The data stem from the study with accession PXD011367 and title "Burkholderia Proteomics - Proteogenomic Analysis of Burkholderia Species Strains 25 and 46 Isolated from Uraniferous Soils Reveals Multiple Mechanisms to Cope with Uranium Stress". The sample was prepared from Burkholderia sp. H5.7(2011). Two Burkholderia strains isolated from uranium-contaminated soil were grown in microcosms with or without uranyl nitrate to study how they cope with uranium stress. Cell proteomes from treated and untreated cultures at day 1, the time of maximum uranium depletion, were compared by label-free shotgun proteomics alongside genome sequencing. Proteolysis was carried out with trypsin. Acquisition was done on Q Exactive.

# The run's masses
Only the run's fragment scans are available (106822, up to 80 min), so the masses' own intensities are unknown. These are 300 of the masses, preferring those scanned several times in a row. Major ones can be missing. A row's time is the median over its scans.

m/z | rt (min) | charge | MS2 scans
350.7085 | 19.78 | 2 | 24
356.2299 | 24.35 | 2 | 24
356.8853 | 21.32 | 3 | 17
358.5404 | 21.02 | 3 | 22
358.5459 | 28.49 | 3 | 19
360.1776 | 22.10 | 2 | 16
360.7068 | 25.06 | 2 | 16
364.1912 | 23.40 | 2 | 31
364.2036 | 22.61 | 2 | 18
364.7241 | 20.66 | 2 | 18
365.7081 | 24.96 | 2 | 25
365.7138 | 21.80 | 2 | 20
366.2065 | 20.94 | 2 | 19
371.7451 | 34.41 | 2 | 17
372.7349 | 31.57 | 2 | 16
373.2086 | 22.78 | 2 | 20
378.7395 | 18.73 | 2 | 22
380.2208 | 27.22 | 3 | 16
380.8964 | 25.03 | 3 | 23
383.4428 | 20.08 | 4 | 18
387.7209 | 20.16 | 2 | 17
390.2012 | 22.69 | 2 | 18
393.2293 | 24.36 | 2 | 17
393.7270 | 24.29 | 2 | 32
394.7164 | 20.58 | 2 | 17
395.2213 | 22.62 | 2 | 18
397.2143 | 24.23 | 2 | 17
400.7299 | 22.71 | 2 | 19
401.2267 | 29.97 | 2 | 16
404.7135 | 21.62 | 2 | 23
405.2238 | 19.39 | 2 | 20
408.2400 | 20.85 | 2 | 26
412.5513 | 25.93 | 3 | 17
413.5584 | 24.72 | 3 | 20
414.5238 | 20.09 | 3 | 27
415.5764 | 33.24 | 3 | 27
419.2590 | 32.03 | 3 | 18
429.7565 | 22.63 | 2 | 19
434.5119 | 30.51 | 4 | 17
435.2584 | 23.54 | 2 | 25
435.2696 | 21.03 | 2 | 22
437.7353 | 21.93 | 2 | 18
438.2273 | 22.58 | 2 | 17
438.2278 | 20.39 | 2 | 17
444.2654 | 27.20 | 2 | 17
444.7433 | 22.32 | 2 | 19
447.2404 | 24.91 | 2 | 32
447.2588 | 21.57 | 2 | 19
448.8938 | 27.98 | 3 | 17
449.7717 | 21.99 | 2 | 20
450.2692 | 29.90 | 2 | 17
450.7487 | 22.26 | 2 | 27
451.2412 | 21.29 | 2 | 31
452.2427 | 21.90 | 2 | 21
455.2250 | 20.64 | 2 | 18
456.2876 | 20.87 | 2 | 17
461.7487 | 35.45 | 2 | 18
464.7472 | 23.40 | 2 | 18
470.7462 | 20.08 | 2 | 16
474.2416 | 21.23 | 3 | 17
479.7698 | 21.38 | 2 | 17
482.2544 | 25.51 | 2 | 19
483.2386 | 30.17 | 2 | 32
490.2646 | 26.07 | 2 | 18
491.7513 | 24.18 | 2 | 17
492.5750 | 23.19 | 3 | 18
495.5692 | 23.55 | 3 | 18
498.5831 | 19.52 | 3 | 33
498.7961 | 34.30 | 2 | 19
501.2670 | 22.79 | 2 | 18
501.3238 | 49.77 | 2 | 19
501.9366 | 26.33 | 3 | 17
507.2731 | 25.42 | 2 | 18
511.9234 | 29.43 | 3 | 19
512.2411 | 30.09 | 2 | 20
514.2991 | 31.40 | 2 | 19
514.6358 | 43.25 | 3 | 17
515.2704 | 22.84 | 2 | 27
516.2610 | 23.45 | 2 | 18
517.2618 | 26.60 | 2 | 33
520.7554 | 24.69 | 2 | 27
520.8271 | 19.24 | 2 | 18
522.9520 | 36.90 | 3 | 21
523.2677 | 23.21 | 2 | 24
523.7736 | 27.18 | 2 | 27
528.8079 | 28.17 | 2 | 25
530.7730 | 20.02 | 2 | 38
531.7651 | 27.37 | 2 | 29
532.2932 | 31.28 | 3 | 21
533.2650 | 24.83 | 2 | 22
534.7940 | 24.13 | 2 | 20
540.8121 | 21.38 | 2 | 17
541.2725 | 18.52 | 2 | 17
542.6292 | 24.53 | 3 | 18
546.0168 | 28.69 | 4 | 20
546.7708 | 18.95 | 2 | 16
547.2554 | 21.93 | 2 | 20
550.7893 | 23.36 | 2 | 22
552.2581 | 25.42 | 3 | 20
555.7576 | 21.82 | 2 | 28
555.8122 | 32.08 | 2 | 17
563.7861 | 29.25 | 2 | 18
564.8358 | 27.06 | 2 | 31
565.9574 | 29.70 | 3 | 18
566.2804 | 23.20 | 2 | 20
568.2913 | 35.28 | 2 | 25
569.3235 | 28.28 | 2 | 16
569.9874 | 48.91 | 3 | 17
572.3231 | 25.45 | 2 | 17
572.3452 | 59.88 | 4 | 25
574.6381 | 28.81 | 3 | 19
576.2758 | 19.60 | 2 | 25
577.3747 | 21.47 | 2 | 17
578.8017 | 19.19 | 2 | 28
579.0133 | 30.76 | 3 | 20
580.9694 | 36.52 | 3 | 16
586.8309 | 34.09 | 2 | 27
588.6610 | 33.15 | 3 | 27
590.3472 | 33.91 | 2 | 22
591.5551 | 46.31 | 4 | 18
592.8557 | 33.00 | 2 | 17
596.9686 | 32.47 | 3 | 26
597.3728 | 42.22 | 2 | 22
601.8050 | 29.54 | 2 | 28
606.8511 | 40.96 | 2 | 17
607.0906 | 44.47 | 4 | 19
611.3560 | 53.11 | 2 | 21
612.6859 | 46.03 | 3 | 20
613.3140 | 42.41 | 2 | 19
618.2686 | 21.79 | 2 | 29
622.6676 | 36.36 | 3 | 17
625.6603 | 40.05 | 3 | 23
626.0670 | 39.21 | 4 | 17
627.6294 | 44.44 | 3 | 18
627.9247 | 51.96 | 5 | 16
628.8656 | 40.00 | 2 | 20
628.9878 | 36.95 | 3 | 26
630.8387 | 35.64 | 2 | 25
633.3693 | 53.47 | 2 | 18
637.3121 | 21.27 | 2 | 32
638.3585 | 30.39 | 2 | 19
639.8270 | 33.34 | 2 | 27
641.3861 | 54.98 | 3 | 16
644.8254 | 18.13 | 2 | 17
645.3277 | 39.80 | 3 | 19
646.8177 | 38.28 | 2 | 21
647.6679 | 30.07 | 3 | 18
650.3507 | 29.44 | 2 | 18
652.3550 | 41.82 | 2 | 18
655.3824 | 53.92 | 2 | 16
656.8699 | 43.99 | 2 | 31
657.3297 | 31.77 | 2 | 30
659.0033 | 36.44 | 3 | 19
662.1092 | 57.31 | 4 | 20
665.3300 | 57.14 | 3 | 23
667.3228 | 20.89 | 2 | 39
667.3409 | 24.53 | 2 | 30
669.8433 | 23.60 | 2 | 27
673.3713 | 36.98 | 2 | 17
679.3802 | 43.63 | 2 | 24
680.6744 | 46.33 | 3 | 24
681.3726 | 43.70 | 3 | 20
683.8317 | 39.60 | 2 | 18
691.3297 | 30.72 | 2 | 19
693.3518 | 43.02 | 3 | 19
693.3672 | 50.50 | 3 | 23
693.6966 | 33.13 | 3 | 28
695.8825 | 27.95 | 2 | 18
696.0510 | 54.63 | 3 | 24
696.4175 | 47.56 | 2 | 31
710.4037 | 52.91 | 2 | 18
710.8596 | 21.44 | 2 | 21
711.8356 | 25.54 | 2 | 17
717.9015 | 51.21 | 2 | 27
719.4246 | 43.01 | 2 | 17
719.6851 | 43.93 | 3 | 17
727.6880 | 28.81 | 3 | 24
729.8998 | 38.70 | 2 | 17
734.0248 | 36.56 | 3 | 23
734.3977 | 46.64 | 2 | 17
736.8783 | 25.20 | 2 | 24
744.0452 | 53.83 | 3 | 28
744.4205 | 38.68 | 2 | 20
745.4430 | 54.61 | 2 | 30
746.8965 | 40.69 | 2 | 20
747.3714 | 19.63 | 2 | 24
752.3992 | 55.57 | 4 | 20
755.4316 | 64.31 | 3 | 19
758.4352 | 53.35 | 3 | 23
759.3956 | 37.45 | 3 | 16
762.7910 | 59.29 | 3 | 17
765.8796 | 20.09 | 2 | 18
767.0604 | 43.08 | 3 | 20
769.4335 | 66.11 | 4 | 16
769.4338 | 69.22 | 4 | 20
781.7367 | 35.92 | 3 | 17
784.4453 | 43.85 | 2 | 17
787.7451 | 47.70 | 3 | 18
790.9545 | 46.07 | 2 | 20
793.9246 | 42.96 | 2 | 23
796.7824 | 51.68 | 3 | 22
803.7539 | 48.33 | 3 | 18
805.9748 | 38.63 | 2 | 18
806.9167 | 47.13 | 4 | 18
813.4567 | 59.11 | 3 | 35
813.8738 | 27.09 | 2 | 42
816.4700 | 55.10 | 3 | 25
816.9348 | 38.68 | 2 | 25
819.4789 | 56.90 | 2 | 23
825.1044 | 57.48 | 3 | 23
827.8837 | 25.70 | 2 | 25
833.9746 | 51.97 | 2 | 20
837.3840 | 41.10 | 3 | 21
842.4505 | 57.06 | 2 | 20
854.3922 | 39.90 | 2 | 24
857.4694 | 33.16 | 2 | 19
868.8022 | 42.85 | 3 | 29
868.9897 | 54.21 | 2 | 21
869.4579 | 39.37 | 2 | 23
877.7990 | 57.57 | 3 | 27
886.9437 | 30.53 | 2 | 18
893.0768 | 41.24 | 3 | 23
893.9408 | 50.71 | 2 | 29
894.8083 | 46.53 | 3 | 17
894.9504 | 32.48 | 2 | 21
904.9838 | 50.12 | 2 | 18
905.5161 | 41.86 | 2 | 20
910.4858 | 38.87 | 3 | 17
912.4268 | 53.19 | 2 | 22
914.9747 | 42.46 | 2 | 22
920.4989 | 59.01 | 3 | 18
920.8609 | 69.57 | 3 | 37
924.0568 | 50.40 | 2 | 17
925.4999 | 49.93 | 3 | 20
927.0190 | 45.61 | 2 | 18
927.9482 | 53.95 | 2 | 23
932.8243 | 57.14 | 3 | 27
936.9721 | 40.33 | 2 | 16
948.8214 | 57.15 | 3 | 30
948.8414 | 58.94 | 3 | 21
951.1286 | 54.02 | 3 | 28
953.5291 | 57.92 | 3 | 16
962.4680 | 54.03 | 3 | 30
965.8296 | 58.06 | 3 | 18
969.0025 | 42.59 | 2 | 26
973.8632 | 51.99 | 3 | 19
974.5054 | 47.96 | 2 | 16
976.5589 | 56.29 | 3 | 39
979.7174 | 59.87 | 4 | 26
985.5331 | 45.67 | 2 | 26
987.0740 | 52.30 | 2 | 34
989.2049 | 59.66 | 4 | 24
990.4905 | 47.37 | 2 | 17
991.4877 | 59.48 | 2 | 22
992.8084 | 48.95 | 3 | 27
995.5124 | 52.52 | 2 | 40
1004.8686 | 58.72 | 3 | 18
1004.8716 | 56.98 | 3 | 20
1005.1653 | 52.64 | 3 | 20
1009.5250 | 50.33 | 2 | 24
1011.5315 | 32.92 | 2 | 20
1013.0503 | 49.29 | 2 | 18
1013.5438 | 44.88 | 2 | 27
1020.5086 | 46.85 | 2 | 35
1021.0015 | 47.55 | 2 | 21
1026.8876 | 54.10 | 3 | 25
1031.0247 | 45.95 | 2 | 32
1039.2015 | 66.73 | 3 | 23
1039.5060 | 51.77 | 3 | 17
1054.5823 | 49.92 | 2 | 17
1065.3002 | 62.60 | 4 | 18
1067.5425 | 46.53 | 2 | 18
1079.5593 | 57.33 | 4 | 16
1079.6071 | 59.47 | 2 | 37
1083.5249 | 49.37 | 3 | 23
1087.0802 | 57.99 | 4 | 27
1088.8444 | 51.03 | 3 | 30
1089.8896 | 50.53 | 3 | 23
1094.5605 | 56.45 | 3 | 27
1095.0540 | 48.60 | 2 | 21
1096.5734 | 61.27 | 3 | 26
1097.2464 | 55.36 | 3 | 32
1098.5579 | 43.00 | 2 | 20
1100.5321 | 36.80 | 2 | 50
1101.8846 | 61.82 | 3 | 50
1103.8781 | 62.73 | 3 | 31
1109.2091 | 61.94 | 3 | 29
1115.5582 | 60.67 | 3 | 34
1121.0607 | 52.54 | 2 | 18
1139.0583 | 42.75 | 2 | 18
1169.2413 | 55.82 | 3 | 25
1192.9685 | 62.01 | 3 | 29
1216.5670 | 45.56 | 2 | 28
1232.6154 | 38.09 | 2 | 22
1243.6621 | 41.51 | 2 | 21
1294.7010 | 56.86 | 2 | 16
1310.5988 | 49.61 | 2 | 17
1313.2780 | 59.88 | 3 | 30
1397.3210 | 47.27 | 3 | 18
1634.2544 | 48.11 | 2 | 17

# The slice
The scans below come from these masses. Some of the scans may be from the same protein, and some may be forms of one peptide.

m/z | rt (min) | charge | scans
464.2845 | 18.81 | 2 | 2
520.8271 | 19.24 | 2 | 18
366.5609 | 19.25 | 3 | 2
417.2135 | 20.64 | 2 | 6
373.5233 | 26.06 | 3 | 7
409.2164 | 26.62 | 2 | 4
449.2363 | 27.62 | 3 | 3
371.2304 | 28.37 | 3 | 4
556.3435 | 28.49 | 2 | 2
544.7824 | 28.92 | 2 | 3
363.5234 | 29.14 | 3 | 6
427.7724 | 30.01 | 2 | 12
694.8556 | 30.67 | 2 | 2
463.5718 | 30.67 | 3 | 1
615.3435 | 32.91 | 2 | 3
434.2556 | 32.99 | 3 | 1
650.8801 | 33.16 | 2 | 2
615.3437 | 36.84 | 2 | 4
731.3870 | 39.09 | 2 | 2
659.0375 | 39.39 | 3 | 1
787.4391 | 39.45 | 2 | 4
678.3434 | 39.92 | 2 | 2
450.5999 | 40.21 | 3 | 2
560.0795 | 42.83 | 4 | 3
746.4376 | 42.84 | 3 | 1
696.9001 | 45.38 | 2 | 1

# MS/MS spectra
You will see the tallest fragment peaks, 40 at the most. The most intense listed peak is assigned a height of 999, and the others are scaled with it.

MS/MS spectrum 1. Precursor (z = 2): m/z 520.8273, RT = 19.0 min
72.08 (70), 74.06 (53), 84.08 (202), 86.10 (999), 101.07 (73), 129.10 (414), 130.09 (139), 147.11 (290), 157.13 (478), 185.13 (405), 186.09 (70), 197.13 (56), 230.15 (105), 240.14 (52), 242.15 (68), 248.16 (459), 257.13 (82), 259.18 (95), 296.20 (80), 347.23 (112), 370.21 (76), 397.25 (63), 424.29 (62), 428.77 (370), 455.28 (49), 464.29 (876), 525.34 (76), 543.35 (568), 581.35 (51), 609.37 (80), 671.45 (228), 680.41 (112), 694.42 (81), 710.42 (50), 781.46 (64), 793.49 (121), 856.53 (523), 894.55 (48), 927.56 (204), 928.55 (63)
Peptide: IAGQKPVVTK
Confidence: very strong, 99%
Next best: nothing close
Source protein: Large ribosomal subunit protein uL5 (rplE, A0A118N580, Burkholderia ubonensis)
Peak annotations:
ion	m/z
immonium V	72.08
immonium T	74.06
immonium K-NH3	84.08
immonium L/I	86.10
immonium Q	101.07
y1-H2O	129.10
y1-NH3	130.09
y1	147.11
a2	157.13
b2	185.13
GQ internal	186.09
PV internal	197.13
y2-H2O	230.15
b3	242.15
y2	248.16
AGQ internal	257.13
PVV internal	296.20
y3	347.23
b4	370.21
PVVT internal	397.25
KPVV internal	424.29
y8²⁺	428.77
y9-H2O²⁺	455.28
y9²⁺	464.29
y5-H2O	525.34
y5	543.35
y6	671.45
b7	694.42
b8	793.49
y8	856.53
b9	894.55
y9	927.56

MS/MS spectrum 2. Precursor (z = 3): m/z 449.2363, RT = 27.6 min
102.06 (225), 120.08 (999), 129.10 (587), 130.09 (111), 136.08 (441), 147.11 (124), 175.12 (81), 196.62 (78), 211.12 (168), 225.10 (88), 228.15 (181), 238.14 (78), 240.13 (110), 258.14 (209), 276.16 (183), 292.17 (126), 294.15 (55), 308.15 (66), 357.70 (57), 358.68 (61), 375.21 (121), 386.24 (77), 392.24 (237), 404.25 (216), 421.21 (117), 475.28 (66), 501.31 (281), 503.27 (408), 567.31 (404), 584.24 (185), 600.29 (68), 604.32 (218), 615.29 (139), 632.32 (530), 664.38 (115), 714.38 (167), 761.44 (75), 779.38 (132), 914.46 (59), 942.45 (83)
Peptide: ARFQEFYKEK
Confidence: very strong, 99%
Next best: nothing close
Source protein: Large ribosomal subunit protein uL5 (rplE, A0A118N580, Burkholderia ubonensis)
Peak annotations:
ion	m/z
immonium E	102.06
immonium F	120.08
y1-H2O	129.10
y1-NH3	130.09
immonium Y	136.08
y1	147.11
b2-NH3	211.12
b2	228.15
y2-H2O	258.14
y2	276.16
YK internal	292.17
b5-NH3²⁺	308.15
y5²⁺	357.70
b3	375.21
y3-H2O	386.24
y3	404.25
YKE internal	421.21
a4	475.28
b4	503.27
y4	567.31
b9²⁺	600.29
a5	604.32
b5-NH3	615.29
b5	632.32
y5	714.38
b6	779.38
a7	914.46
b7	942.45
Probable co-eluting peptide: SHGSTNPYNLVR (3+), giving y1 175.12, b2 225.10, y4 501.31, b6 584.24, y5 664.38, y6 761.44

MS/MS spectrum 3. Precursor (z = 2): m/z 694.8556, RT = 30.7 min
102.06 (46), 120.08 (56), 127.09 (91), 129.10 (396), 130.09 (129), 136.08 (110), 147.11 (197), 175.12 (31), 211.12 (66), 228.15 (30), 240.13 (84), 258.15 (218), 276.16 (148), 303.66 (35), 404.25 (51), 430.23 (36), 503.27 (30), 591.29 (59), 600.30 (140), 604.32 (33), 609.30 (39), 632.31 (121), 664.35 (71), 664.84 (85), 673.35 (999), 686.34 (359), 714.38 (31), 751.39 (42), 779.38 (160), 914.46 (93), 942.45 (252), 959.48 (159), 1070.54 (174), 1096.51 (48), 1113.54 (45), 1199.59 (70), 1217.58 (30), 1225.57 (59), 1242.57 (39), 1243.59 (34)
Against scan 2, this peptide measures about 43.01 Da heavier. Shared peaks include that scan's b2, b4, b5, b6, b7, y1 and y2.
Peptide: ARFQEFYK[+43.0058]EK
Confidence: strong, 90%
Next best: nothing close
Source protein: Large ribosomal subunit protein uL5 (rplE, A0A118N580, Burkholderia ubonensis)
Peak annotations:
ion	m/z
immonium E	102.06
immonium F	120.08
y1-H2O	129.10
y1-NH3	130.09
immonium Y	136.08
y1	147.11
b2-NH3	211.12
b2	228.15
y2-H2O	258.15
y2	276.16
y3-NH3	430.23
b4	503.27
a5	604.32
b5	632.31
parent-NH3²⁺	686.34
a6	751.39
b6	779.38
a7	914.46
b7	942.45
b8-NH3	1096.51
b8	1113.54
b9-NH3	1225.57

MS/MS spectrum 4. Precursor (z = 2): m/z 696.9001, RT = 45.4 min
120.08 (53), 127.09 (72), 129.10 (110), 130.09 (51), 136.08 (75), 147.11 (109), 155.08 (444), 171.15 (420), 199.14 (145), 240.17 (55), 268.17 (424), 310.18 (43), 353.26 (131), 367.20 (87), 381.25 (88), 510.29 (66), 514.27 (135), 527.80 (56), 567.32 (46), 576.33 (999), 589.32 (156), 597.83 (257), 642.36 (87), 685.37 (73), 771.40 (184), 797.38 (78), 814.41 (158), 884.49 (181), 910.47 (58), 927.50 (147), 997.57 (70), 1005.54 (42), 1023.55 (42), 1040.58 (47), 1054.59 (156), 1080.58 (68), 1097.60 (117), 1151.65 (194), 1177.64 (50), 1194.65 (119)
Peptide: VVPGLIEK[+43.0058]FGYK
Confidence: strong, 85%
Next best: nothing close
Source protein: Large ribosomal subunit protein uL5 (rplE, A0A118N580, Burkholderia ubonensis)
Peak annotations:
ion	m/z
immonium F	120.08
PG-CO internal	127.09
y1-H2O	129.10
y1-NH3	130.09
immonium Y	136.08
y1	147.11
PG internal	155.08
a2	171.15
b2	199.14
PGL internal	268.17
y2	310.18
y3	367.20
PGLI internal	381.25
PGLIE internal	510.29
y4	514.27
y10-NH3²⁺	589.32
y10²⁺	597.83
y5	685.37
y6-NH3	797.38
y6	814.41
y7-NH3	910.47
y7	927.50
y8-NH3	1023.55
y8	1040.58
y9-NH3	1080.58
y9	1097.60
y10-NH3	1177.64
y10	1194.65

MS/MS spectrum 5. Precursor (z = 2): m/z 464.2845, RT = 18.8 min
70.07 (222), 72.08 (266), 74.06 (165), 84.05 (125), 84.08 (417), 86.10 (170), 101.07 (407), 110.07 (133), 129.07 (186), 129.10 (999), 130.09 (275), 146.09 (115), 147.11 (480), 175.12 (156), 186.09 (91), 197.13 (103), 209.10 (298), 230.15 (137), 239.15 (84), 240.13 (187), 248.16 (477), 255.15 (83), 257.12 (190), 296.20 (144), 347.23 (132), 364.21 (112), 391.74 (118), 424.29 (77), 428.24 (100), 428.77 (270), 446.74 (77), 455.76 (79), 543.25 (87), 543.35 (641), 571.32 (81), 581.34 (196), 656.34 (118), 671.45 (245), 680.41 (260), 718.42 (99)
Relative to scan 1, the neutral mass is about 113.09 Da lighter. Shared peaks include that scan's y1, y2, y3, y5, y6 and y8²⁺. Shifted by that mass: scan 1's b3 to 129.07 (b2 here), b4 to 257.12 (b3 here), b7 to 581.34 (b6 here), b8 to 680.41 (b7 here).
Peptide: AGQKPVVTK
Confidence: very strong, 99%
Next best: nothing close
Source protein: Large ribosomal subunit protein uL5 (rplE, A0A118N580, Burkholderia ubonensis)
Peak annotations:
ion	m/z
immonium P	70.07
immonium V	72.08
immonium T	74.06
immonium Q-NH3	84.05
immonium K-NH3	84.08
a2	101.07
b2	129.07
y1-H2O	129.10
y1-NH3	130.09
y1	147.11
GQ internal	186.09
PV internal	197.13
y2-H2O	230.15
y2	248.16
b3	257.12
PVV internal	296.20
y3	347.23
y7-NH3²⁺	391.74
y8²⁺	428.77
y5	543.35
b6	581.34
y6	671.45
b7	680.41

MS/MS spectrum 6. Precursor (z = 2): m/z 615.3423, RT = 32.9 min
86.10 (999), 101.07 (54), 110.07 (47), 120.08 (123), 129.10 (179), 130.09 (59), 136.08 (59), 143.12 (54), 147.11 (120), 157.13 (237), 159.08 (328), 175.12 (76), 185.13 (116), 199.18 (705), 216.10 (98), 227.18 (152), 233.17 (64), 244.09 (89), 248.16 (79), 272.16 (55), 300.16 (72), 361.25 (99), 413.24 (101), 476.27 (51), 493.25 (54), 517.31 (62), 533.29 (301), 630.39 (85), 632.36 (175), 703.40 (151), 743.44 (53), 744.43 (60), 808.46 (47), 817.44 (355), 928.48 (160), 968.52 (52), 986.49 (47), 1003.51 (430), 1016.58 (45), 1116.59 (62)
Peptide: IIE[+57.0215]NAVGDLTK
Confidence: strong, 90%
Next best: nothing close
Source protein: Large ribosomal subunit protein uL5 (rplE, A0A118N580, Burkholderia ubonensis)
Peak annotations:
ion	m/z
immonium L/I	86.10
y1-H2O	129.10
y1-NH3	130.09
y1	147.11
a2	199.18
b2	227.18
y2	248.16
IE[+57.0215]-CO internal	272.16
IE[+57.0215] internal	300.16
y3	361.25
b3	413.24
y4	476.27
y9-H2O²⁺	493.25
y5	533.29
y6	632.36
y7	703.40
y8	817.44
y9	1003.51
y10	1116.59

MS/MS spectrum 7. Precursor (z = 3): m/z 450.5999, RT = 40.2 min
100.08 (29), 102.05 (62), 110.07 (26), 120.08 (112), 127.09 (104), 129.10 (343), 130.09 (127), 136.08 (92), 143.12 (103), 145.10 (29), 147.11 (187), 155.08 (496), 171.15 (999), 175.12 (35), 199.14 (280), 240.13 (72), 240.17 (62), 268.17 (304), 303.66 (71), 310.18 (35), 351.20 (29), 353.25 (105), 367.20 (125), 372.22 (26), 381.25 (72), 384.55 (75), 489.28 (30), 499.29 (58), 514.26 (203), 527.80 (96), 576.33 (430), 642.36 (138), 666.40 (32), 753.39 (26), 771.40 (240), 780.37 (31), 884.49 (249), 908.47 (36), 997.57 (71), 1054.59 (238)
Compared with scan 4, the neutral mass is about 43.01 Da lighter. The peaks in common include scan 4's b2, y1, y2, y3 and y4. Shifted by that mass: scan 4's y5 to 642.36, y6 to 771.40, y7 to 884.49, y8 to 997.57, y9 to 1054.59.
Peptide: VVPGLIEKFGYK
Confidence: very strong, 99%
Next best: nothing close
Source protein: Large ribosomal subunit protein uL5 (rplE, A0A118N580, Burkholderia ubonensis)
Peak annotations:
ion	m/z
immonium E	102.05
immonium F	120.08
PG-CO internal	127.09
y1-H2O	129.10
y1-NH3	130.09
immonium Y	136.08
y1	147.11
PG internal	155.08
a2	171.15
b2	199.14
PGL internal	268.17
y2	310.18
y3	367.20
PGLI internal	381.25
y10³⁺	384.55
y8²⁺	499.29
y4	514.26
y9²⁺	527.80
y10²⁺	576.33
y5	642.36
y6-H2O	753.39
y6	771.40
y7	884.49
y8	997.57
y9	1054.59

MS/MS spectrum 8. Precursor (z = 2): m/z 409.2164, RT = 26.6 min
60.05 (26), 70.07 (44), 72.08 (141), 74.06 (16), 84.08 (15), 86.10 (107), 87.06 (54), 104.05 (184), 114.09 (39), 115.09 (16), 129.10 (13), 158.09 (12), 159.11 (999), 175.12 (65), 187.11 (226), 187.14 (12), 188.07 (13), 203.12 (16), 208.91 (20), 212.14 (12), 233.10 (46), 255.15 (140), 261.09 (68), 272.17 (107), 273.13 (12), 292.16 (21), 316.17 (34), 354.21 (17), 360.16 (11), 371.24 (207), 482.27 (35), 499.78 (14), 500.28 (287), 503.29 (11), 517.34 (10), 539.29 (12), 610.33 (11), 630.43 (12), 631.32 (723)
Peptide: SVMEVPR
Confidence: very strong, 99%
Next best: nothing close
Source protein: Large ribosomal subunit protein uL5 (rplE, A0A118N580, Burkholderia ubonensis)
Peak annotations:
ion	m/z
a1	60.05
immonium P	70.07
immonium V	72.08
immonium M	104.05
y1-NH3	158.09
a2	159.11
y1	175.12
b2	187.11
ME-CO internal	233.10
y2-NH3	255.15
ME internal	261.09
y2	272.17
y5²⁺	316.17
y3-NH3	354.21
VME internal	360.16
y3	371.24
y4-H2O	482.27
y4	500.28
y5	631.32

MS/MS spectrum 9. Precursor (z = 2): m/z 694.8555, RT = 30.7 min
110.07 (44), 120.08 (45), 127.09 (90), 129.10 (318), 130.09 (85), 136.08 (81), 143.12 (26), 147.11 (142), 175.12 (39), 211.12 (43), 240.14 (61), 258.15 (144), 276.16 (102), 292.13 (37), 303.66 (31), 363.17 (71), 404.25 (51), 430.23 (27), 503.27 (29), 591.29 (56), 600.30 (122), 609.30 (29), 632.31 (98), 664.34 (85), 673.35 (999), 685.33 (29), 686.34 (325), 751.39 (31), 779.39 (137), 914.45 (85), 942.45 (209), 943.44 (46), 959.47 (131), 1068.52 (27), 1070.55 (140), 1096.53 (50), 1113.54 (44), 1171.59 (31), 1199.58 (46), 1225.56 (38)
The same precursor as scan 3 and at about the same time. Recurring here: scan 3's b4, b5, b6, b7, b8, y1 and y2.
Peptide: ARFQEFYK[+43.0058]EK
Confidence: strong, 90%
Next best: nothing close
Source protein: Large ribosomal subunit protein uL5 (rplE, A0A118N580, Burkholderia ubonensis)
Peak annotations:
ion	m/z
immonium F	120.08
y1-H2O	129.10
y1-NH3	130.09
immonium Y	136.08
y1	147.11
b2-NH3	211.12
y2-H2O	258.15
y2	276.16
y3-NH3	430.23
b4	503.27
b5	632.31
parent-NH3²⁺	686.34
a6	751.39
b6	779.39
a7	914.45
b7	942.45
b8-NH3	1096.53
b8	1113.54
b9-NH3	1225.56

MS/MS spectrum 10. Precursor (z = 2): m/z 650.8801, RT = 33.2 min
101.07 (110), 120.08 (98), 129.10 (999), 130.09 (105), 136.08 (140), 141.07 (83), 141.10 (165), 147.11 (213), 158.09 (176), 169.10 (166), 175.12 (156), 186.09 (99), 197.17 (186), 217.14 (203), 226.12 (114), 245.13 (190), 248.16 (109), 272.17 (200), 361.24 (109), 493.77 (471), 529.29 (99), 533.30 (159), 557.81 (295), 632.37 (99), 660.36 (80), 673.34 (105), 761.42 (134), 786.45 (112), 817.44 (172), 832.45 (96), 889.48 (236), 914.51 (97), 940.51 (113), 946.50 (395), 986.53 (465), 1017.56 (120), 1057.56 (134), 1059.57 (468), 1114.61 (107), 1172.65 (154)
Relative to scan 6, the neutral mass is about 71.08 Da heavier. Shared peaks include that scan's y1, y2, y3, y5, y6 and y8.
Peptide: KIIENAVGDLTK
Confidence: very strong, 99%
Next best: nothing close
Source protein: Large ribosomal subunit protein uL5 (rplE, A0A118N580, Burkholderia ubonensis)
Peak annotations:
ion	m/z
y1-H2O	129.10
y1-NH3	130.09
y1	147.11
y2	248.16
y3	361.24
y5	533.30
y6	632.37
y8	817.44
b9	940.51
y9	946.50
y10	1059.57
y11	1172.65

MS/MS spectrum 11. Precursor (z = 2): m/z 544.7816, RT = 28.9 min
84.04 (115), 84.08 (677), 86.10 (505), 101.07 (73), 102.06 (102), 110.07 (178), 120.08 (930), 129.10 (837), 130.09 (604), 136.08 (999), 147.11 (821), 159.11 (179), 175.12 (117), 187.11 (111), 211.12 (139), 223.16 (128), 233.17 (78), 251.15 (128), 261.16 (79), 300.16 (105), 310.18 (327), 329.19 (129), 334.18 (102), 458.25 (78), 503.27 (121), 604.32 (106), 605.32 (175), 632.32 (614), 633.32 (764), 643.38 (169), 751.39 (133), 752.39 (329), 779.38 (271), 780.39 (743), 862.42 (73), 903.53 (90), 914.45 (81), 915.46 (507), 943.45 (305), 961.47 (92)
Compared with scan 2, the neutral mass is about 257.14 Da lighter. Shared peaks include scan 2's b4, b5, b6 and y1. Shifted by that mass: scan 2's y4 to 310.18 (y2 here).
Peptide: ARFQEFYK
Confidence: very strong, 99%
Next best: nothing close
Source protein: Large ribosomal subunit protein uL5 (rplE, A0A118N580, Burkholderia ubonensis)
Peak annotations:
ion	m/z
immonium E-H2O	84.04
immonium K-NH3	84.08
immonium Q	101.07
immonium E	102.06
immonium F	120.08
y1-H2O	129.10
y1-NH3	130.09
immonium Y	136.08
y1	147.11
b2-NH3	211.12
y2	310.18
b4	503.27
a5	604.32
b5	632.32
a6	751.39
b6	779.38

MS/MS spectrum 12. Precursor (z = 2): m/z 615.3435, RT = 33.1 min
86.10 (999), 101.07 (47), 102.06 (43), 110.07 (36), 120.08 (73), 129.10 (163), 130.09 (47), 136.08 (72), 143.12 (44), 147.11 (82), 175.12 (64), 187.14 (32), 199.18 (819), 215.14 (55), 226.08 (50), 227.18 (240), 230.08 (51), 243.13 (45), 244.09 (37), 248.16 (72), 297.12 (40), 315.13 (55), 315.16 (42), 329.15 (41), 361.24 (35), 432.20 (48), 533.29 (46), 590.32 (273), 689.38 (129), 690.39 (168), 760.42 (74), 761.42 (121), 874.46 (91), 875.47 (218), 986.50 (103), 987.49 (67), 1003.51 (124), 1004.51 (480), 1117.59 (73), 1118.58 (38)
The same precursor as scan 6 and at about the same time. A modification may sit on another residue here, which would move the fragments between the two sites. Shared peaks include scan 6's b2, y1, y2, y3 and y9.
Peptide: IIENAVGD[+57.0215]LTK
Confidence: strong, 90%
Next best: nothing close
Source protein: Large ribosomal subunit protein uL5 (rplE, A0A118N580, Burkholderia ubonensis)
Peak annotations:
ion	m/z
immonium L/I	86.10
immonium E	102.06
y1-H2O	129.10
y1-NH3	130.09
y1	147.11
LT-CO internal	187.14
a2	199.18
LT internal	215.14
EN-H2O internal	226.08
b2	227.18
GD[+57.0215] internal	230.08
IE internal	243.13
EN internal	244.09
y2	248.16
ENA-H2O internal	297.12
ENA internal	315.13
VGD[+57.0215] internal	329.15
y3	361.24
y4	533.29
y5	590.32
y6	689.38
y7	760.42
y8	874.46
y9	1003.51

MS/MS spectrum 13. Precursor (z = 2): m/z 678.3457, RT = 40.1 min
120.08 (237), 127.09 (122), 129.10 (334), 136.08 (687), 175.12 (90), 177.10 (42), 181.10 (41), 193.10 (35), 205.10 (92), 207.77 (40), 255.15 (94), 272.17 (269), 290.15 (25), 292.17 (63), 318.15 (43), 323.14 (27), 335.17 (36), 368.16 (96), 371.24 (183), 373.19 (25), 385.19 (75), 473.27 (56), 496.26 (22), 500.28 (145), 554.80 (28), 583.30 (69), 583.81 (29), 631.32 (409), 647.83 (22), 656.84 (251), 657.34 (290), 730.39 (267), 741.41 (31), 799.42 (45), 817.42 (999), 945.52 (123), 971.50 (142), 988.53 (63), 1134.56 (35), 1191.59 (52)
Compared with scan 8, this peptide measures about 538.26 Da heavier. The peaks in common include that scan's y1, y2, y3, y4 and y5.
Peptide: FGYK[+43.0058]SVMEVPR
Confidence: strong, 90%
Next best: nothing close
Source protein: Large ribosomal subunit protein uL5 (rplE, A0A118N580, Burkholderia ubonensis)
Peak annotations:
ion	m/z
immonium F	120.08
immonium Y	136.08
y1	175.12
a2	177.10
b2	205.10
y2-NH3	255.15
y2	272.17
YK[+43.0058] internal	335.17
b3	368.16
y3	371.24
y4	500.28
y5	631.32
y6	730.39
y7-H2O	799.42
y7	817.42
y8-NH3	971.50
y8	988.53
y9-NH3	1134.56
y10-NH3	1191.59

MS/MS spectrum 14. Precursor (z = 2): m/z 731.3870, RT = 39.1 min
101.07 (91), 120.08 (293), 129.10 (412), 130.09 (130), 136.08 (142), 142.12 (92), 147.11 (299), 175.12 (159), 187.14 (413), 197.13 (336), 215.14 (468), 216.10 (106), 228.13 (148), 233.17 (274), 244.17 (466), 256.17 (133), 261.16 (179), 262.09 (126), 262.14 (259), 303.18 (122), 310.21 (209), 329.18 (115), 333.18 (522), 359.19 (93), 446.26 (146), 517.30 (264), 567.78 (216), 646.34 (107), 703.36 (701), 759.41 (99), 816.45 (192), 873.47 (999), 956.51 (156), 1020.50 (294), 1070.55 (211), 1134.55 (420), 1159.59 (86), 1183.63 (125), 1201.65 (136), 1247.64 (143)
Peptide: ITLNM[+15.9949]GLGEAIADK
Confidence: very strong, 99%
Next best: nothing close
Source protein: Large ribosomal subunit protein uL5 (rplE, A0A118N580, Burkholderia ubonensis)
Peak annotations:
ion	m/z
y1-H2O	129.10
y1-NH3	130.09
y1	147.11
a2	187.14
b2-H2O	197.13
b2	215.14
LN internal	228.13
AIA internal	256.17
NM[+15.9949] internal	262.09
y2	262.14
b3-H2O	310.21
TLN internal	329.18
y3	333.18
y4	446.26
y5	517.30
y11²⁺	567.78
y6	646.34
y7	703.36
b7	759.41
y8	816.45
y9	873.47
y10-CH4SO	956.51
y10	1020.50
y11-CH4SO	1070.55
y11	1134.55
y12-CH4SO	1183.63
y12	1247.64

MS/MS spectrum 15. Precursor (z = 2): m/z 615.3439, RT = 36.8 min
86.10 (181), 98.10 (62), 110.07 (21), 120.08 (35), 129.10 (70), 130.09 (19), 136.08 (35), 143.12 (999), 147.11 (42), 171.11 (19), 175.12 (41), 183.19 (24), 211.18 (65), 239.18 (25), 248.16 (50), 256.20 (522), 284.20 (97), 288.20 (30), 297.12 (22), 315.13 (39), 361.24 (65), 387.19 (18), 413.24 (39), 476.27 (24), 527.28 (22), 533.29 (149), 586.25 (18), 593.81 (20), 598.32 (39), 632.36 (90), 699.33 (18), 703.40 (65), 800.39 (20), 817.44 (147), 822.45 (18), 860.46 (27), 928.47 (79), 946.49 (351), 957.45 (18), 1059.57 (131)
Same precursor as scan 12, but 4 min later. A modification may sit on another residue here, which would move the fragments between the two sites. Recurring here: scan 12's y1, y2 and y3.
Peptide: [+57.0215]-IIENAVGDLTK
Confidence: strong, 85%
Next best: nothing close
Source protein: Large ribosomal subunit protein uL5 (rplE, A0A118N580, Burkholderia ubonensis)
Peak annotations:
ion	m/z
immonium L/I	86.10
y1-H2O	129.10
y1-NH3	130.09
a1	143.12
y1	147.11
b1	171.11
y2	248.16
a2	256.20
b2	284.20
ENA-H2O internal	297.12
ENA internal	315.13
y3	361.24
GDLT internal	387.19
b3	413.24
y4	476.27
b4	527.28
y5	533.29
b5	598.32
y6	632.36
y7	703.40
y8	817.44
y9-H2O	928.47
y9	946.49
y10	1059.57

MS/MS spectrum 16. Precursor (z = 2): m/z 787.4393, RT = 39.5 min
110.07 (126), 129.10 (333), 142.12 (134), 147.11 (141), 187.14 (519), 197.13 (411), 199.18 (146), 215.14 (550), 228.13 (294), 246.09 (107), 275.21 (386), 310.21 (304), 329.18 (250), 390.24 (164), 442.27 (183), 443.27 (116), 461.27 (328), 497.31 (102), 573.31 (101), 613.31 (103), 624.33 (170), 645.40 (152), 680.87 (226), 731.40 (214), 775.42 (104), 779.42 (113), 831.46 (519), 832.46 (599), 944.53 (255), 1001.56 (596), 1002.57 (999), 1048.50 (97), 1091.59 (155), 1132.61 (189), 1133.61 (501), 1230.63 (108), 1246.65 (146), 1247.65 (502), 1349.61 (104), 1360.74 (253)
Against scan 14, the neutral mass is about 112.10 Da heavier. Shared peaks include scan 14's b2 and y1. Shifted by that mass: scan 14's y10 to 1132.61 (y11 here), y11 to 1246.65 (y12 here).
Peptide: ITLNMGLGEAIADKK
Confidence: very strong, 99%
Next best: nothing close
Source protein: Large ribosomal subunit protein uL5 (rplE, A0A118N580, Burkholderia ubonensis)
Peak annotations:
ion	m/z
y1-H2O	129.10
y1	147.11
a2	187.14
b2-H2O	197.13
b2	215.14
LN internal	228.13
NM internal	246.09
y2	275.21
b3-H2O	310.21
TLN internal	329.18
y3	390.24
y4	461.27
b5	573.31
b6-NH3	613.31
y6	645.40
y8	831.46
y10	1001.56
y11	1132.61
y12	1246.65

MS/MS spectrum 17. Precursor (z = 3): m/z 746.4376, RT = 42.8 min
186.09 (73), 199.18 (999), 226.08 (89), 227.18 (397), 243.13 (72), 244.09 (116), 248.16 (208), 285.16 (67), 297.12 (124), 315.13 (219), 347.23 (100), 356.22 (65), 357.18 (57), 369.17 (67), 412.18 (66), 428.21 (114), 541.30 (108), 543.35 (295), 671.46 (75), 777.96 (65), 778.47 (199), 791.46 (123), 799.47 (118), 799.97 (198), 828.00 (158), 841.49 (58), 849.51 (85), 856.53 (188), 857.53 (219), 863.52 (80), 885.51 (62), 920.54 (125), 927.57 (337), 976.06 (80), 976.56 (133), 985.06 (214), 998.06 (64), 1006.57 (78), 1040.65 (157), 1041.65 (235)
Compared with scan 1, the neutral mass is about 1196.65 Da heavier. Shared peaks include scan 1's y2, y3, y5, y6, y8 and y9.
Peptide: IIENAVGDLTK[+43.0058]IAGQKPVVTK
Confidence: moderate, 80%
Next best: nothing close
Source protein: Large ribosomal subunit protein uL5 (rplE, A0A118N580, Burkholderia ubonensis), if the peptide is right
Peak annotations:
ion	m/z
NA internal	186.09
a2	199.18
EN-H2O internal	226.08
b2	227.18
IE internal	243.13
EN internal	244.09
y2	248.16
NAV internal	285.16
ENA-H2O internal	297.12
ENA internal	315.13
y3	347.23
b3	356.22
IEN internal	357.18
IENA internal	428.21
b5	541.30
y5	543.35
y6	671.46
y15²⁺	799.47
y15²⁺+i	799.97
y8	856.53
y9	927.57
y10	1040.65

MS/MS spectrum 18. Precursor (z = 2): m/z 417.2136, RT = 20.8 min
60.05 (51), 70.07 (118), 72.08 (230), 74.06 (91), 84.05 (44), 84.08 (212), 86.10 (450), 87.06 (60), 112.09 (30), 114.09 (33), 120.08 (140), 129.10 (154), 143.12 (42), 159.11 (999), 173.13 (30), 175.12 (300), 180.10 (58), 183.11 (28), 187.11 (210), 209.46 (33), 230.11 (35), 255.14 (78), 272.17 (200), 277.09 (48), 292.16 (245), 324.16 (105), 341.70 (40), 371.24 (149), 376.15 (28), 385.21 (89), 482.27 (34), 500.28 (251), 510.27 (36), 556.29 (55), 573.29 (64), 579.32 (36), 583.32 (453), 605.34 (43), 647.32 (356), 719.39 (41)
Compared with scan 8, this peptide measures about 15.99 Da heavier. Shared peaks include scan 8's b2, y1, y2, y3 and y4. Moved by the same mass, divided by the ion's charge: scan 8's y5 to 647.32, y5²⁺ to 324.16.
Peptide: SVM[+15.9949]EVPR
Confidence: very strong, 99%
Next best: nothing close
Source protein: Large ribosomal subunit protein uL5 (rplE, A0A118N580, Burkholderia ubonensis)
Peak annotations:
ion	m/z
a1	60.05
immonium P	70.07
immonium V	72.08
immonium E-H2O	84.05
immonium R-NH3	112.09
a2	159.11
y1	175.12
b2	187.11
y2-NH3	255.14
y2	272.17
M[+15.9949]E internal	277.09
y5-CH4SO²⁺	292.16
y5²⁺	324.16
y3	371.24
VM[+15.9949]E internal	376.15
parent-CH4SO²⁺	385.21
y4-H2O	482.27
y4	500.28
y5-CH4SO	583.32
y5	647.32

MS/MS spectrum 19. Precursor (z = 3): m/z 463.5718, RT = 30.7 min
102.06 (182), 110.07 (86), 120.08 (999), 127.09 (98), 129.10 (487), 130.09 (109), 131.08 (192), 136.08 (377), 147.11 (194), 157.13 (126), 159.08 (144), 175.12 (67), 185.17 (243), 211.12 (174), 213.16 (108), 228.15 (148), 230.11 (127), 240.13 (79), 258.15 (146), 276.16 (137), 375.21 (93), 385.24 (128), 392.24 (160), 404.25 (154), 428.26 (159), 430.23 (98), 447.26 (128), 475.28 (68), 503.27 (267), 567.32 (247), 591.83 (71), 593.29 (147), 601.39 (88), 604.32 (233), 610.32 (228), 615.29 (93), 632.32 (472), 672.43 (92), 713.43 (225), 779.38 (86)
Same neutral mass as scan 9, in a different charge state and at about the same time. Shared peaks include that scan's b4, b5, b6, y1 and y2.
Peptide: ARFQEFYK[+43.0058]EK
Confidence: strong, 90%
Next best: nothing close
Source protein: Large ribosomal subunit protein uL5 (rplE, A0A118N580, Burkholderia ubonensis)
Peak annotations:
ion	m/z
immonium E	102.06
immonium F	120.08
y1-H2O	129.10
y1-NH3	130.09
immonium Y	136.08
y1	147.11
b2-NH3	211.12
b2	228.15
y2-H2O	258.15
y2	276.16
b3	375.21
y3-NH3	430.23
y3	447.26
a4	475.28
b4	503.27
y4-NH3	593.29
a5	604.32
y4	610.32
b5-NH3	615.29
b5	632.32
b6	779.38

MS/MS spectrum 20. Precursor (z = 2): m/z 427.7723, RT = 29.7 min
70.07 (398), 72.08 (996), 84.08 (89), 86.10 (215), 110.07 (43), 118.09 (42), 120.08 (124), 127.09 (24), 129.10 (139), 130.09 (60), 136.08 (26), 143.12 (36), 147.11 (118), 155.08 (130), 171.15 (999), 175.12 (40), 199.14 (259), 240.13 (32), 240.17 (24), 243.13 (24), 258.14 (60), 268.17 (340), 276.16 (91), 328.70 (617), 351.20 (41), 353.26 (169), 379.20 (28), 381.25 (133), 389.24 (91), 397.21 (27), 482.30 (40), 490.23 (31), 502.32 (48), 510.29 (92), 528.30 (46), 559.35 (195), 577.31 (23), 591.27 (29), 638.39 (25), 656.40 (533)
Relative to scan 7, this peptide measures about 495.25 Da lighter. Shared peaks include that scan's b2 and y1. Shifted by that mass, divided by the ion's charge: scan 7's y6 to 276.16 (y2 here), y7 to 389.24 (y3 here), y8 to 502.32 (y4 here), y9 to 559.35 (y5 here), y10²⁺ to 328.70 (y6²⁺ here).
Peptide: VVPGLIEK
Confidence: very strong, 99%
Next best: nothing close
Source protein: Large ribosomal subunit protein uL5 (rplE, A0A118N580, Burkholderia ubonensis)
Peak annotations:
ion	m/z
immonium P	70.07
immonium V	72.08
immonium K-NH3	84.08
immonium L/I	86.10
PG-CO internal	127.09
y1-H2O	129.10
y1-NH3	130.09
y1	147.11
PG internal	155.08
a2	171.15
b2	199.14
IE internal	243.13
y2-H2O	258.14
PGL internal	268.17
y2	276.16
y6²⁺	328.70
PGLI internal	381.25
y3	389.24
y4	502.32
PGLIE internal	510.29
y5	559.35
y6-H2O	638.39
y6	656.40

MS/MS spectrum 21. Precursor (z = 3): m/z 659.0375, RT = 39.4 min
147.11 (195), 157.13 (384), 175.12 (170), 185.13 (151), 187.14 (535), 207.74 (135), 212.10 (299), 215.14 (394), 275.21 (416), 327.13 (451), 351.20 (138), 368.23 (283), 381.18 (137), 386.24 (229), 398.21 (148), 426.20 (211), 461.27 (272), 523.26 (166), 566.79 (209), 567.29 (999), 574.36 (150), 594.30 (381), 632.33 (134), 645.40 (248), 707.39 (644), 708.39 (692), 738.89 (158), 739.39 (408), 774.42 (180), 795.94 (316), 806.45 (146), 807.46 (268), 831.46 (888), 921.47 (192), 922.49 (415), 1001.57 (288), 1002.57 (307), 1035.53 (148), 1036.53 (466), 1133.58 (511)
Against scan 16, the neutral mass is about 401.23 Da heavier. Recurring here: that scan's b2, y1, y2, y4, y6, y8 and y10.
Peptide: ITK[+43.0058]ITLNM[+15.9949]GLGEAIADKK
Confidence: strong, 90%
Next best: nothing close
Source protein: Large ribosomal subunit protein uL5 (rplE, A0A118N580, Burkholderia ubonensis)
Peak annotations:
ion	m/z
y1	147.11
a2	187.14
b2	215.14
y2	275.21
b3-H2O	368.23
b3	386.24
y4	461.27
y5	574.36
y6	645.40
y14²⁺	738.89
y8	831.46
y10	1001.57
y10+i	1002.57

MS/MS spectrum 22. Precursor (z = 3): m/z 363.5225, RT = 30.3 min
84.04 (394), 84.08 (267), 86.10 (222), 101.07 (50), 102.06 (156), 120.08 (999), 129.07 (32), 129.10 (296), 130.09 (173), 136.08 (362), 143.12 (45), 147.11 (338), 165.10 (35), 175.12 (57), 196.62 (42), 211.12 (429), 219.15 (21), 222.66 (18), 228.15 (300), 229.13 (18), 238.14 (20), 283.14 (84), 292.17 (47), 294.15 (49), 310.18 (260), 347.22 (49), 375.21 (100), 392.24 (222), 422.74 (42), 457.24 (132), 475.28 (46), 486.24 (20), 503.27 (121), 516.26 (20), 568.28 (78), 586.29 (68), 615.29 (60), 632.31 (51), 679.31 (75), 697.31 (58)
Same neutral mass as scan 11, in a different charge state. The peaks in common include that scan's b4, b5, y1 and y2.
Peptide: ARFQEFYK
Confidence: very strong, 99%
Next best: nothing close
Source protein: Large ribosomal subunit protein uL5 (rplE, A0A118N580, Burkholderia ubonensis)
Peak annotations:
ion	m/z
immonium E-H2O	84.04
immonium K-NH3	84.08
immonium Q	101.07
immonium E	102.06
immonium F	120.08
y1-H2O	129.10
y1-NH3	130.09
immonium Y	136.08
y1	147.11
b2-NH3	211.12
b2	228.15
y3²⁺	229.13
y2-H2O	292.17
y2	310.18
a3	347.22
b3	375.21
y3	457.24
a4	475.28
b4-NH3	486.24
b4	503.27
y4-H2O	568.28
y4	586.29
b5-NH3	615.29
b5	632.31
y5-NH3	697.31

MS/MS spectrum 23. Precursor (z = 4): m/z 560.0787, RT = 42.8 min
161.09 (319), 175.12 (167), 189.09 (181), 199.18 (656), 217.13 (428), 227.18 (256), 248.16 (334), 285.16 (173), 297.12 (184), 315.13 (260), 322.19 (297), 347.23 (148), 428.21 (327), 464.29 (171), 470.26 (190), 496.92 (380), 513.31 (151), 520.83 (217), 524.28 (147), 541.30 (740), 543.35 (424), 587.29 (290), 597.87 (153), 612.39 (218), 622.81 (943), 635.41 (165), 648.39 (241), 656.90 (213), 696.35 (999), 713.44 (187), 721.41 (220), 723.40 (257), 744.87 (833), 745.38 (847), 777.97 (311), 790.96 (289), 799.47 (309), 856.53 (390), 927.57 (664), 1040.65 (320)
Compared with scan 1, the neutral mass is about 1196.65 Da heavier. The peaks in common include that scan's y2, y3, y5, y8, y9 and y9²⁺.
Peptide: IIENAVGDLTK[+43.0058]IAGQKPVVTK
Confidence: strong, 85%
Next best: nothing close
Source protein: Large ribosomal subunit protein uL5 (rplE, A0A118N580, Burkholderia ubonensis)
Peak annotations:
ion	m/z
a2	199.18
b2	227.18
y2	248.16
NAV internal	285.16
ENA-H2O internal	297.12
ENA internal	315.13
y3	347.23
IENA internal	428.21
y9²⁺	464.29
b4	470.26
a5	513.31
y10²⁺	520.83
b5-NH3	524.28
b5	541.30
y5	543.35
y11-NH3²⁺	597.87
y12-NH3²⁺	648.39
y12²⁺	656.90
y13²⁺	713.44
y15-NH3²⁺	790.96
y15²⁺	799.47
y8	856.53
y9	927.57
y10	1040.65

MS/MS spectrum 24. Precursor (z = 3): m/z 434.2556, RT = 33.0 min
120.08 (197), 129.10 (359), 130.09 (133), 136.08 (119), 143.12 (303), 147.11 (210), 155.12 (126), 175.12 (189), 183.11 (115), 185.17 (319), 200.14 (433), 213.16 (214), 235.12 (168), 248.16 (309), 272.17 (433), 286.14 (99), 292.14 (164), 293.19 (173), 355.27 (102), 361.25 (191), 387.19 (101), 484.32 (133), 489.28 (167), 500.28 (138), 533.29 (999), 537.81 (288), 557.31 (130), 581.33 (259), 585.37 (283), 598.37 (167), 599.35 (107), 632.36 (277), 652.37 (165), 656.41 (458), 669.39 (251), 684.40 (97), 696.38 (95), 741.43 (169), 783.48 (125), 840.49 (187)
Same neutral mass as scan 10, in a different charge state and at about the same time. Shared peaks include scan 10's y1, y2, y3, y5 and y6.
Peptide: KIIENAVGDLTK
Confidence: very strong, 99%
Next best: nothing close
Source protein: Large ribosomal subunit protein uL5 (rplE, A0A118N580, Burkholderia ubonensis)
Peak annotations:
ion	m/z
y1-H2O	129.10
y1-NH3	130.09
y1	147.11
y2	248.16
GDL internal	286.14
b3	355.27
y3	361.25
GDLT internal	387.19
b4	484.32
y5	533.29
b5-NH3	581.33
y6	632.36
b6-NH3	652.37
b6	669.39

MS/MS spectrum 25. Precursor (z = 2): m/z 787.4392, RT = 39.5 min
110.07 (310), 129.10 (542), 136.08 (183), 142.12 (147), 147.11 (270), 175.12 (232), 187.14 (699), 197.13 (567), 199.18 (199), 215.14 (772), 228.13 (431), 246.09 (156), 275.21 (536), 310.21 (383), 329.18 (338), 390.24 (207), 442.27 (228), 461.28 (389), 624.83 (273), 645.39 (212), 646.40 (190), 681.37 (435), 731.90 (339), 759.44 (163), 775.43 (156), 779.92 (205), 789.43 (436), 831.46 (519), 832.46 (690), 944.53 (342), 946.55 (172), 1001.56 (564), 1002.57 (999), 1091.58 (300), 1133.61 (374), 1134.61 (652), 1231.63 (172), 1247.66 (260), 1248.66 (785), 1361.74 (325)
The same precursor as scan 16 and at about the same time. Shared peaks include scan 16's b2, y1, y2, y3, y4, y6, y8 and y10.
Peptide: ITLNMGLGEAIADKK
Confidence: very strong, 99%
Next best: nothing close
Source protein: Large ribosomal subunit protein uL5 (rplE, A0A118N580, Burkholderia ubonensis)
Peak annotations:
ion	m/z
y1-H2O	129.10
y1	147.11
a2	187.14
b2-H2O	197.13
b2	215.14
GLG internal	228.13
y2	275.21
b3-H2O	310.21
TLN internal	329.18
y3	390.24
b4	442.27
y4	461.28
y6	645.39
y8	831.46
y10	1001.56

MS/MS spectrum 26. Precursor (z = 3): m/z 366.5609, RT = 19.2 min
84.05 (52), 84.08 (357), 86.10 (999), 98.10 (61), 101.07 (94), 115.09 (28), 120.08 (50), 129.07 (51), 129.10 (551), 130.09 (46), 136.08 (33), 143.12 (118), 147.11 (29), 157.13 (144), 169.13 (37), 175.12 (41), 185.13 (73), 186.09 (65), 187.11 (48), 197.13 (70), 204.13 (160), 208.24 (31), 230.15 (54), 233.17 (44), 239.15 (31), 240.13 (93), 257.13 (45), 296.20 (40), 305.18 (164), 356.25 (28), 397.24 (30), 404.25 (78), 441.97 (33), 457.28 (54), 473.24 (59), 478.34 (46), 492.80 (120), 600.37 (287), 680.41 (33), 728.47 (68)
Peptide: unidentified

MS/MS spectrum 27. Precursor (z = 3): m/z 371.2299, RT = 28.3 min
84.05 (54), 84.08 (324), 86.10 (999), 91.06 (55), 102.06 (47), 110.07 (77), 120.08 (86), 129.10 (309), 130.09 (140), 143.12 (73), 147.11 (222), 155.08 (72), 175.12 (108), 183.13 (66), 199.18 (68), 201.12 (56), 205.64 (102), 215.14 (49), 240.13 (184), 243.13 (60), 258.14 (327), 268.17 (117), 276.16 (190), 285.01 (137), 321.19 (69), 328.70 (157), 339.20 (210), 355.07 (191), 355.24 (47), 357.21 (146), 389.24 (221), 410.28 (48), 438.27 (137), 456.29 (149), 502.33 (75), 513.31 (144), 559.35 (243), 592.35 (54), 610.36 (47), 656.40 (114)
Against scan 20, this peptide measures about 257.14 Da heavier. The peaks in common include scan 20's y1, y2, y3, y4, y5, y6 and y6²⁺. Shifted by that mass: scan 20's b2 to 456.29 (b4 here).
Peptide: EKVVPGLIEK
Confidence: very strong, 99%
Next best: nothing close
Source protein: Large ribosomal subunit protein uL5 (rplE, A0A118N580, Burkholderia ubonensis)
Peak annotations:
ion	m/z
immonium E-H2O	84.05
immonium K-NH3	84.08
immonium L/I	86.10
a1	102.06
y1-H2O	129.10
y1-NH3	130.09
y1	147.11
PG internal	155.08
IE-CO internal	215.14
b2-H2O	240.13
IE internal	243.13
b2	258.14
b5-H2O²⁺	268.17
y2	276.16
y6²⁺	328.70
b3-H2O	339.20
b3	357.21
y3	389.24
b4-H2O	438.27
b4	456.29
y4	502.33
y5	559.35
b6-H2O	592.35
b6	610.36
y6	656.40

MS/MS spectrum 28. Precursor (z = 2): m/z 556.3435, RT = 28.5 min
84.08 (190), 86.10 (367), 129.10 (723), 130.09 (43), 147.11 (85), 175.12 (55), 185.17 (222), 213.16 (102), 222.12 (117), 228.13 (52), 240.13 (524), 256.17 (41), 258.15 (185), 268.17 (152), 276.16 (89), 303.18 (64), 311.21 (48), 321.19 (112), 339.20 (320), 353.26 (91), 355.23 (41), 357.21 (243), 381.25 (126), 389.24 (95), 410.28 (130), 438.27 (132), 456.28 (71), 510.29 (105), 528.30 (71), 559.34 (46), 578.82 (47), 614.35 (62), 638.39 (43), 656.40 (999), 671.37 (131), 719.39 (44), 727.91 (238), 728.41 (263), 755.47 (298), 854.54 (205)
Same neutral mass as scan 27, at another charge and at about the same time. The peaks in common include scan 27's b2, b3, b4, y1, y2, y3, y5 and y6.
Peptide: EKVVPGLIEK
Confidence: very strong, 99%
Next best: nothing close
Source protein: Large ribosomal subunit protein uL5 (rplE, A0A118N580, Burkholderia ubonensis)
Peak annotations:
ion	m/z
immonium K-NH3	84.08
immonium L/I	86.10
y1-H2O	129.10
y1-NH3	130.09
y1	147.11
b2-H2O	240.13
b2	258.15
b5-H2O²⁺	268.17
y2	276.16
b3-H2O	339.20
b3	357.21
PGLI internal	381.25
y3	389.24
b4-H2O	438.27
b4	456.28
PGLIE internal	510.29
y5	559.34
y6-H2O	638.39
y6	656.40
y7	755.47
y8	854.54

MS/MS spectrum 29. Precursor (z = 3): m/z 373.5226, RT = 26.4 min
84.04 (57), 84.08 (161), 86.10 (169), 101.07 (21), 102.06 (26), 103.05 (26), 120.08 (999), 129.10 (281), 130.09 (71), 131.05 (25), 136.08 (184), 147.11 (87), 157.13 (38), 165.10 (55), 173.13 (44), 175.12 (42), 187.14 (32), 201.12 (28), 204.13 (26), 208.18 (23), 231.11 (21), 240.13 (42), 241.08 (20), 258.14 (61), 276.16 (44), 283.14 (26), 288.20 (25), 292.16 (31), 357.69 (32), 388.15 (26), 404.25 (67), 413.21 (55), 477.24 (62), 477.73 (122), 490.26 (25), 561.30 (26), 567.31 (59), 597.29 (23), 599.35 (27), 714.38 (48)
Relative to scan 2, this peptide measures about 227.14 Da lighter. Recurring here: that scan's y1, y3, y4, y5 and y5²⁺.
Peptide: FQEFYKEK
Confidence: very strong, 99%
Next best: nothing close
Source protein: Large ribosomal subunit protein uL5 (rplE, A0A118N580, Burkholderia ubonensis)
Peak annotations:
ion	m/z
immonium E-H2O	84.04
immonium K-NH3	84.08
immonium Q	101.07
immonium E	102.06
immonium F	120.08
y1-H2O	129.10
y1-NH3	130.09
immonium Y	136.08
y1	147.11
y2-H2O	258.14
YK internal	292.16
y5²⁺	357.69
b3-NH3	388.15
y3	404.25
y6-H2O²⁺	413.21
y7-H2O²⁺	477.24
y7-NH3²⁺	477.73
y4	567.31
y5	714.38

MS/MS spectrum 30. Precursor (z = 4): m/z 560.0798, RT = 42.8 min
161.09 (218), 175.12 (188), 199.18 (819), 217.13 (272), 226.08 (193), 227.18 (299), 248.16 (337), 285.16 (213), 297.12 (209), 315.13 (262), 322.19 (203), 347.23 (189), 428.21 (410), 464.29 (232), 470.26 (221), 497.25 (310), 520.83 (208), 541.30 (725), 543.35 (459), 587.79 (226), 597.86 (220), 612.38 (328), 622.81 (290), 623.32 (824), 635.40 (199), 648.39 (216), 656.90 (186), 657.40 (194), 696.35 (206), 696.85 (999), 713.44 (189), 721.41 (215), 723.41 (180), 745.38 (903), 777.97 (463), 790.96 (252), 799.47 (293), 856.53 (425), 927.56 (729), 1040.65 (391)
The same precursor as scan 23 and at about the same time. Shared peaks include that scan's y8, y9, y9²⁺, y10, y10²⁺, y12²⁺, y13²⁺ and y15²⁺.
Peptide: IIENAVGDLTK[+43.0058]IAGQKPVVTK
Confidence: strong, 85%
Next best: nothing close
Source protein: Large ribosomal subunit protein uL5 (rplE, A0A118N580, Burkholderia ubonensis)
Peak annotations:
ion	m/z
a2	199.18
b2	227.18
y2	248.16
NAV internal	285.16
ENA-H2O internal	297.12
ENA internal	315.13
y3	347.23
IENA internal	428.21
y9²⁺	464.29
b4	470.26
y10²⁺	520.83
b5	541.30
y5	543.35
y11-NH3²⁺	597.86
y12-NH3²⁺	648.39
y12²⁺	656.90
y12²⁺+i	657.40
y13²⁺	713.44
y15-NH3²⁺	790.96
y15²⁺	799.47
y8	856.53
y9	927.56
y10	1040.65

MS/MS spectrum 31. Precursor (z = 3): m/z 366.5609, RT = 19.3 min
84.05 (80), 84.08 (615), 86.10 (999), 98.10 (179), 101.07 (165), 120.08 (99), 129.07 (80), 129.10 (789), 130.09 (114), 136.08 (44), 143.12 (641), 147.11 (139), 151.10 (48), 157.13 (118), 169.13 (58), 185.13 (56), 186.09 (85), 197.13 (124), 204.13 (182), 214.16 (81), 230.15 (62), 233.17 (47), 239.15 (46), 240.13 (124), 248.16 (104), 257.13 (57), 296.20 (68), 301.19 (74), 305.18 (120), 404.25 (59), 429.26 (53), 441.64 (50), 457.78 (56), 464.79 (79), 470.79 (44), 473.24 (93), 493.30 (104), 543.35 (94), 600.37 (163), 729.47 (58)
Peptide: unknown

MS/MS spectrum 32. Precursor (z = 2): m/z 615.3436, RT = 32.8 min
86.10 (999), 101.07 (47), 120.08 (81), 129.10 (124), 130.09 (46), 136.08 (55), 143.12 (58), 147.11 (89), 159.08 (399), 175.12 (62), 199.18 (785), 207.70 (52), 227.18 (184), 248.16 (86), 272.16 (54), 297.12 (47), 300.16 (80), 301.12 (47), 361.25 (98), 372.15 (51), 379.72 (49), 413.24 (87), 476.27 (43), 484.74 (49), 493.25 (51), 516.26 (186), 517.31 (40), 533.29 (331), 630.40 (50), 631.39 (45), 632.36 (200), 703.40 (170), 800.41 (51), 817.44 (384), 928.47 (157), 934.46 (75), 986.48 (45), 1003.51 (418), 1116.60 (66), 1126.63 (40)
Same precursor as scan 12 and at about the same time. A modification may sit on another residue here, which would move the fragments between the two sites. Recurring here: that scan's b2, y1, y2, y3 and y9.
Peptide: IIE[+57.0215]NAVGDLTK
Confidence: strong, 90%
Next best: nothing close
Source protein: Large ribosomal subunit protein uL5 (rplE, A0A118N580, Burkholderia ubonensis)
Peak annotations:
ion	m/z
immonium L/I	86.10
y1-H2O	129.10
y1-NH3	130.09
y1	147.11
a2	199.18
b2	227.18
y2	248.16
IE[+57.0215]-CO internal	272.16
IE[+57.0215] internal	300.16
E[+57.0215]N internal	301.12
y3	361.25
E[+57.0215]NA internal	372.15
b3	413.24
y4	476.27
y9-H2O²⁺	493.25
y5-NH3	516.26
y5	533.29
y6	632.36
y7	703.40
y8-NH3	800.41
y8	817.44
y9-NH3	986.48
y9	1003.51
y10	1116.60

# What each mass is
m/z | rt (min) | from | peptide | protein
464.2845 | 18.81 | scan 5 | AGQKPVVTK | rplE
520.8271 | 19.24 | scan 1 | IAGQKPVVTK | rplE
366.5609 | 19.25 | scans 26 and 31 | not assigned | -
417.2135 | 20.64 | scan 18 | SVM[+15.9949]EVPR | rplE
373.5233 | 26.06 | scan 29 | FQEFYKEK | rplE
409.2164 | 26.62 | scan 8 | SVMEVPR | rplE
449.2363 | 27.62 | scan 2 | ARFQEFYKEK | rplE
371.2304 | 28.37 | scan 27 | EKVVPGLIEK | rplE
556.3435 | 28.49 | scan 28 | EKVVPGLIEK | rplE
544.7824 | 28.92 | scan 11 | ARFQEFYK | rplE
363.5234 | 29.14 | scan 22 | ARFQEFYK | rplE
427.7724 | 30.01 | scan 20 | VVPGLIEK | rplE
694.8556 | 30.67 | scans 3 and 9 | ARFQEFYK[+43.0058]EK | rplE
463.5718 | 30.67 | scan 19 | ARFQEFYK[+43.0058]EK | rplE
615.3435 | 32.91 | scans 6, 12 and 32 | IIE[+57.0215]NAVGDLTK | rplE
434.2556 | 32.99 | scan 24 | KIIENAVGDLTK | rplE
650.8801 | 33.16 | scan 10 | KIIENAVGDLTK | rplE
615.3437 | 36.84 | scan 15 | [+57.0215]-IIENAVGDLTK | rplE
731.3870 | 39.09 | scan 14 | ITLNM[+15.9949]GLGEAIADK | rplE
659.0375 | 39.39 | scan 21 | ITK[+43.0058]ITLNM[+15.9949]GLGEAIADKK | rplE
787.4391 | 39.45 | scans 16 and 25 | ITLNMGLGEAIADKK | rplE
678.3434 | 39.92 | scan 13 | FGYK[+43.0058]SVMEVPR | rplE
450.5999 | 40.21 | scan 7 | VVPGLIEKFGYK | rplE
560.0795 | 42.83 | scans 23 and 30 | IIENAVGDLTK[+43.0058]IAGQKPVVTK | rplE
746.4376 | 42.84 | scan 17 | IIENAVGDLTK[+43.0058]IAGQKPVVTK (uncertain) | rplE, if the peptide is right
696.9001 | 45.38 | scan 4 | VVPGLIEK[+43.0058]FGYK | rplE

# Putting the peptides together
- Scans 1, 2, 3, 4, 5, 6, 7, 8, 9, 10, 11, 12, 13, 14, 15, 16, 18, 19, 20, 21, 22, 23, 24, 25, 27, 28, 29, 30 and 32: 16 peptides of Large ribosomal subunit protein uL5 (rplE, A0A118N580, Burkholderia ubonensis). These scans cover residues 2-69 of its 179 residues. Scan 17 may belong here too.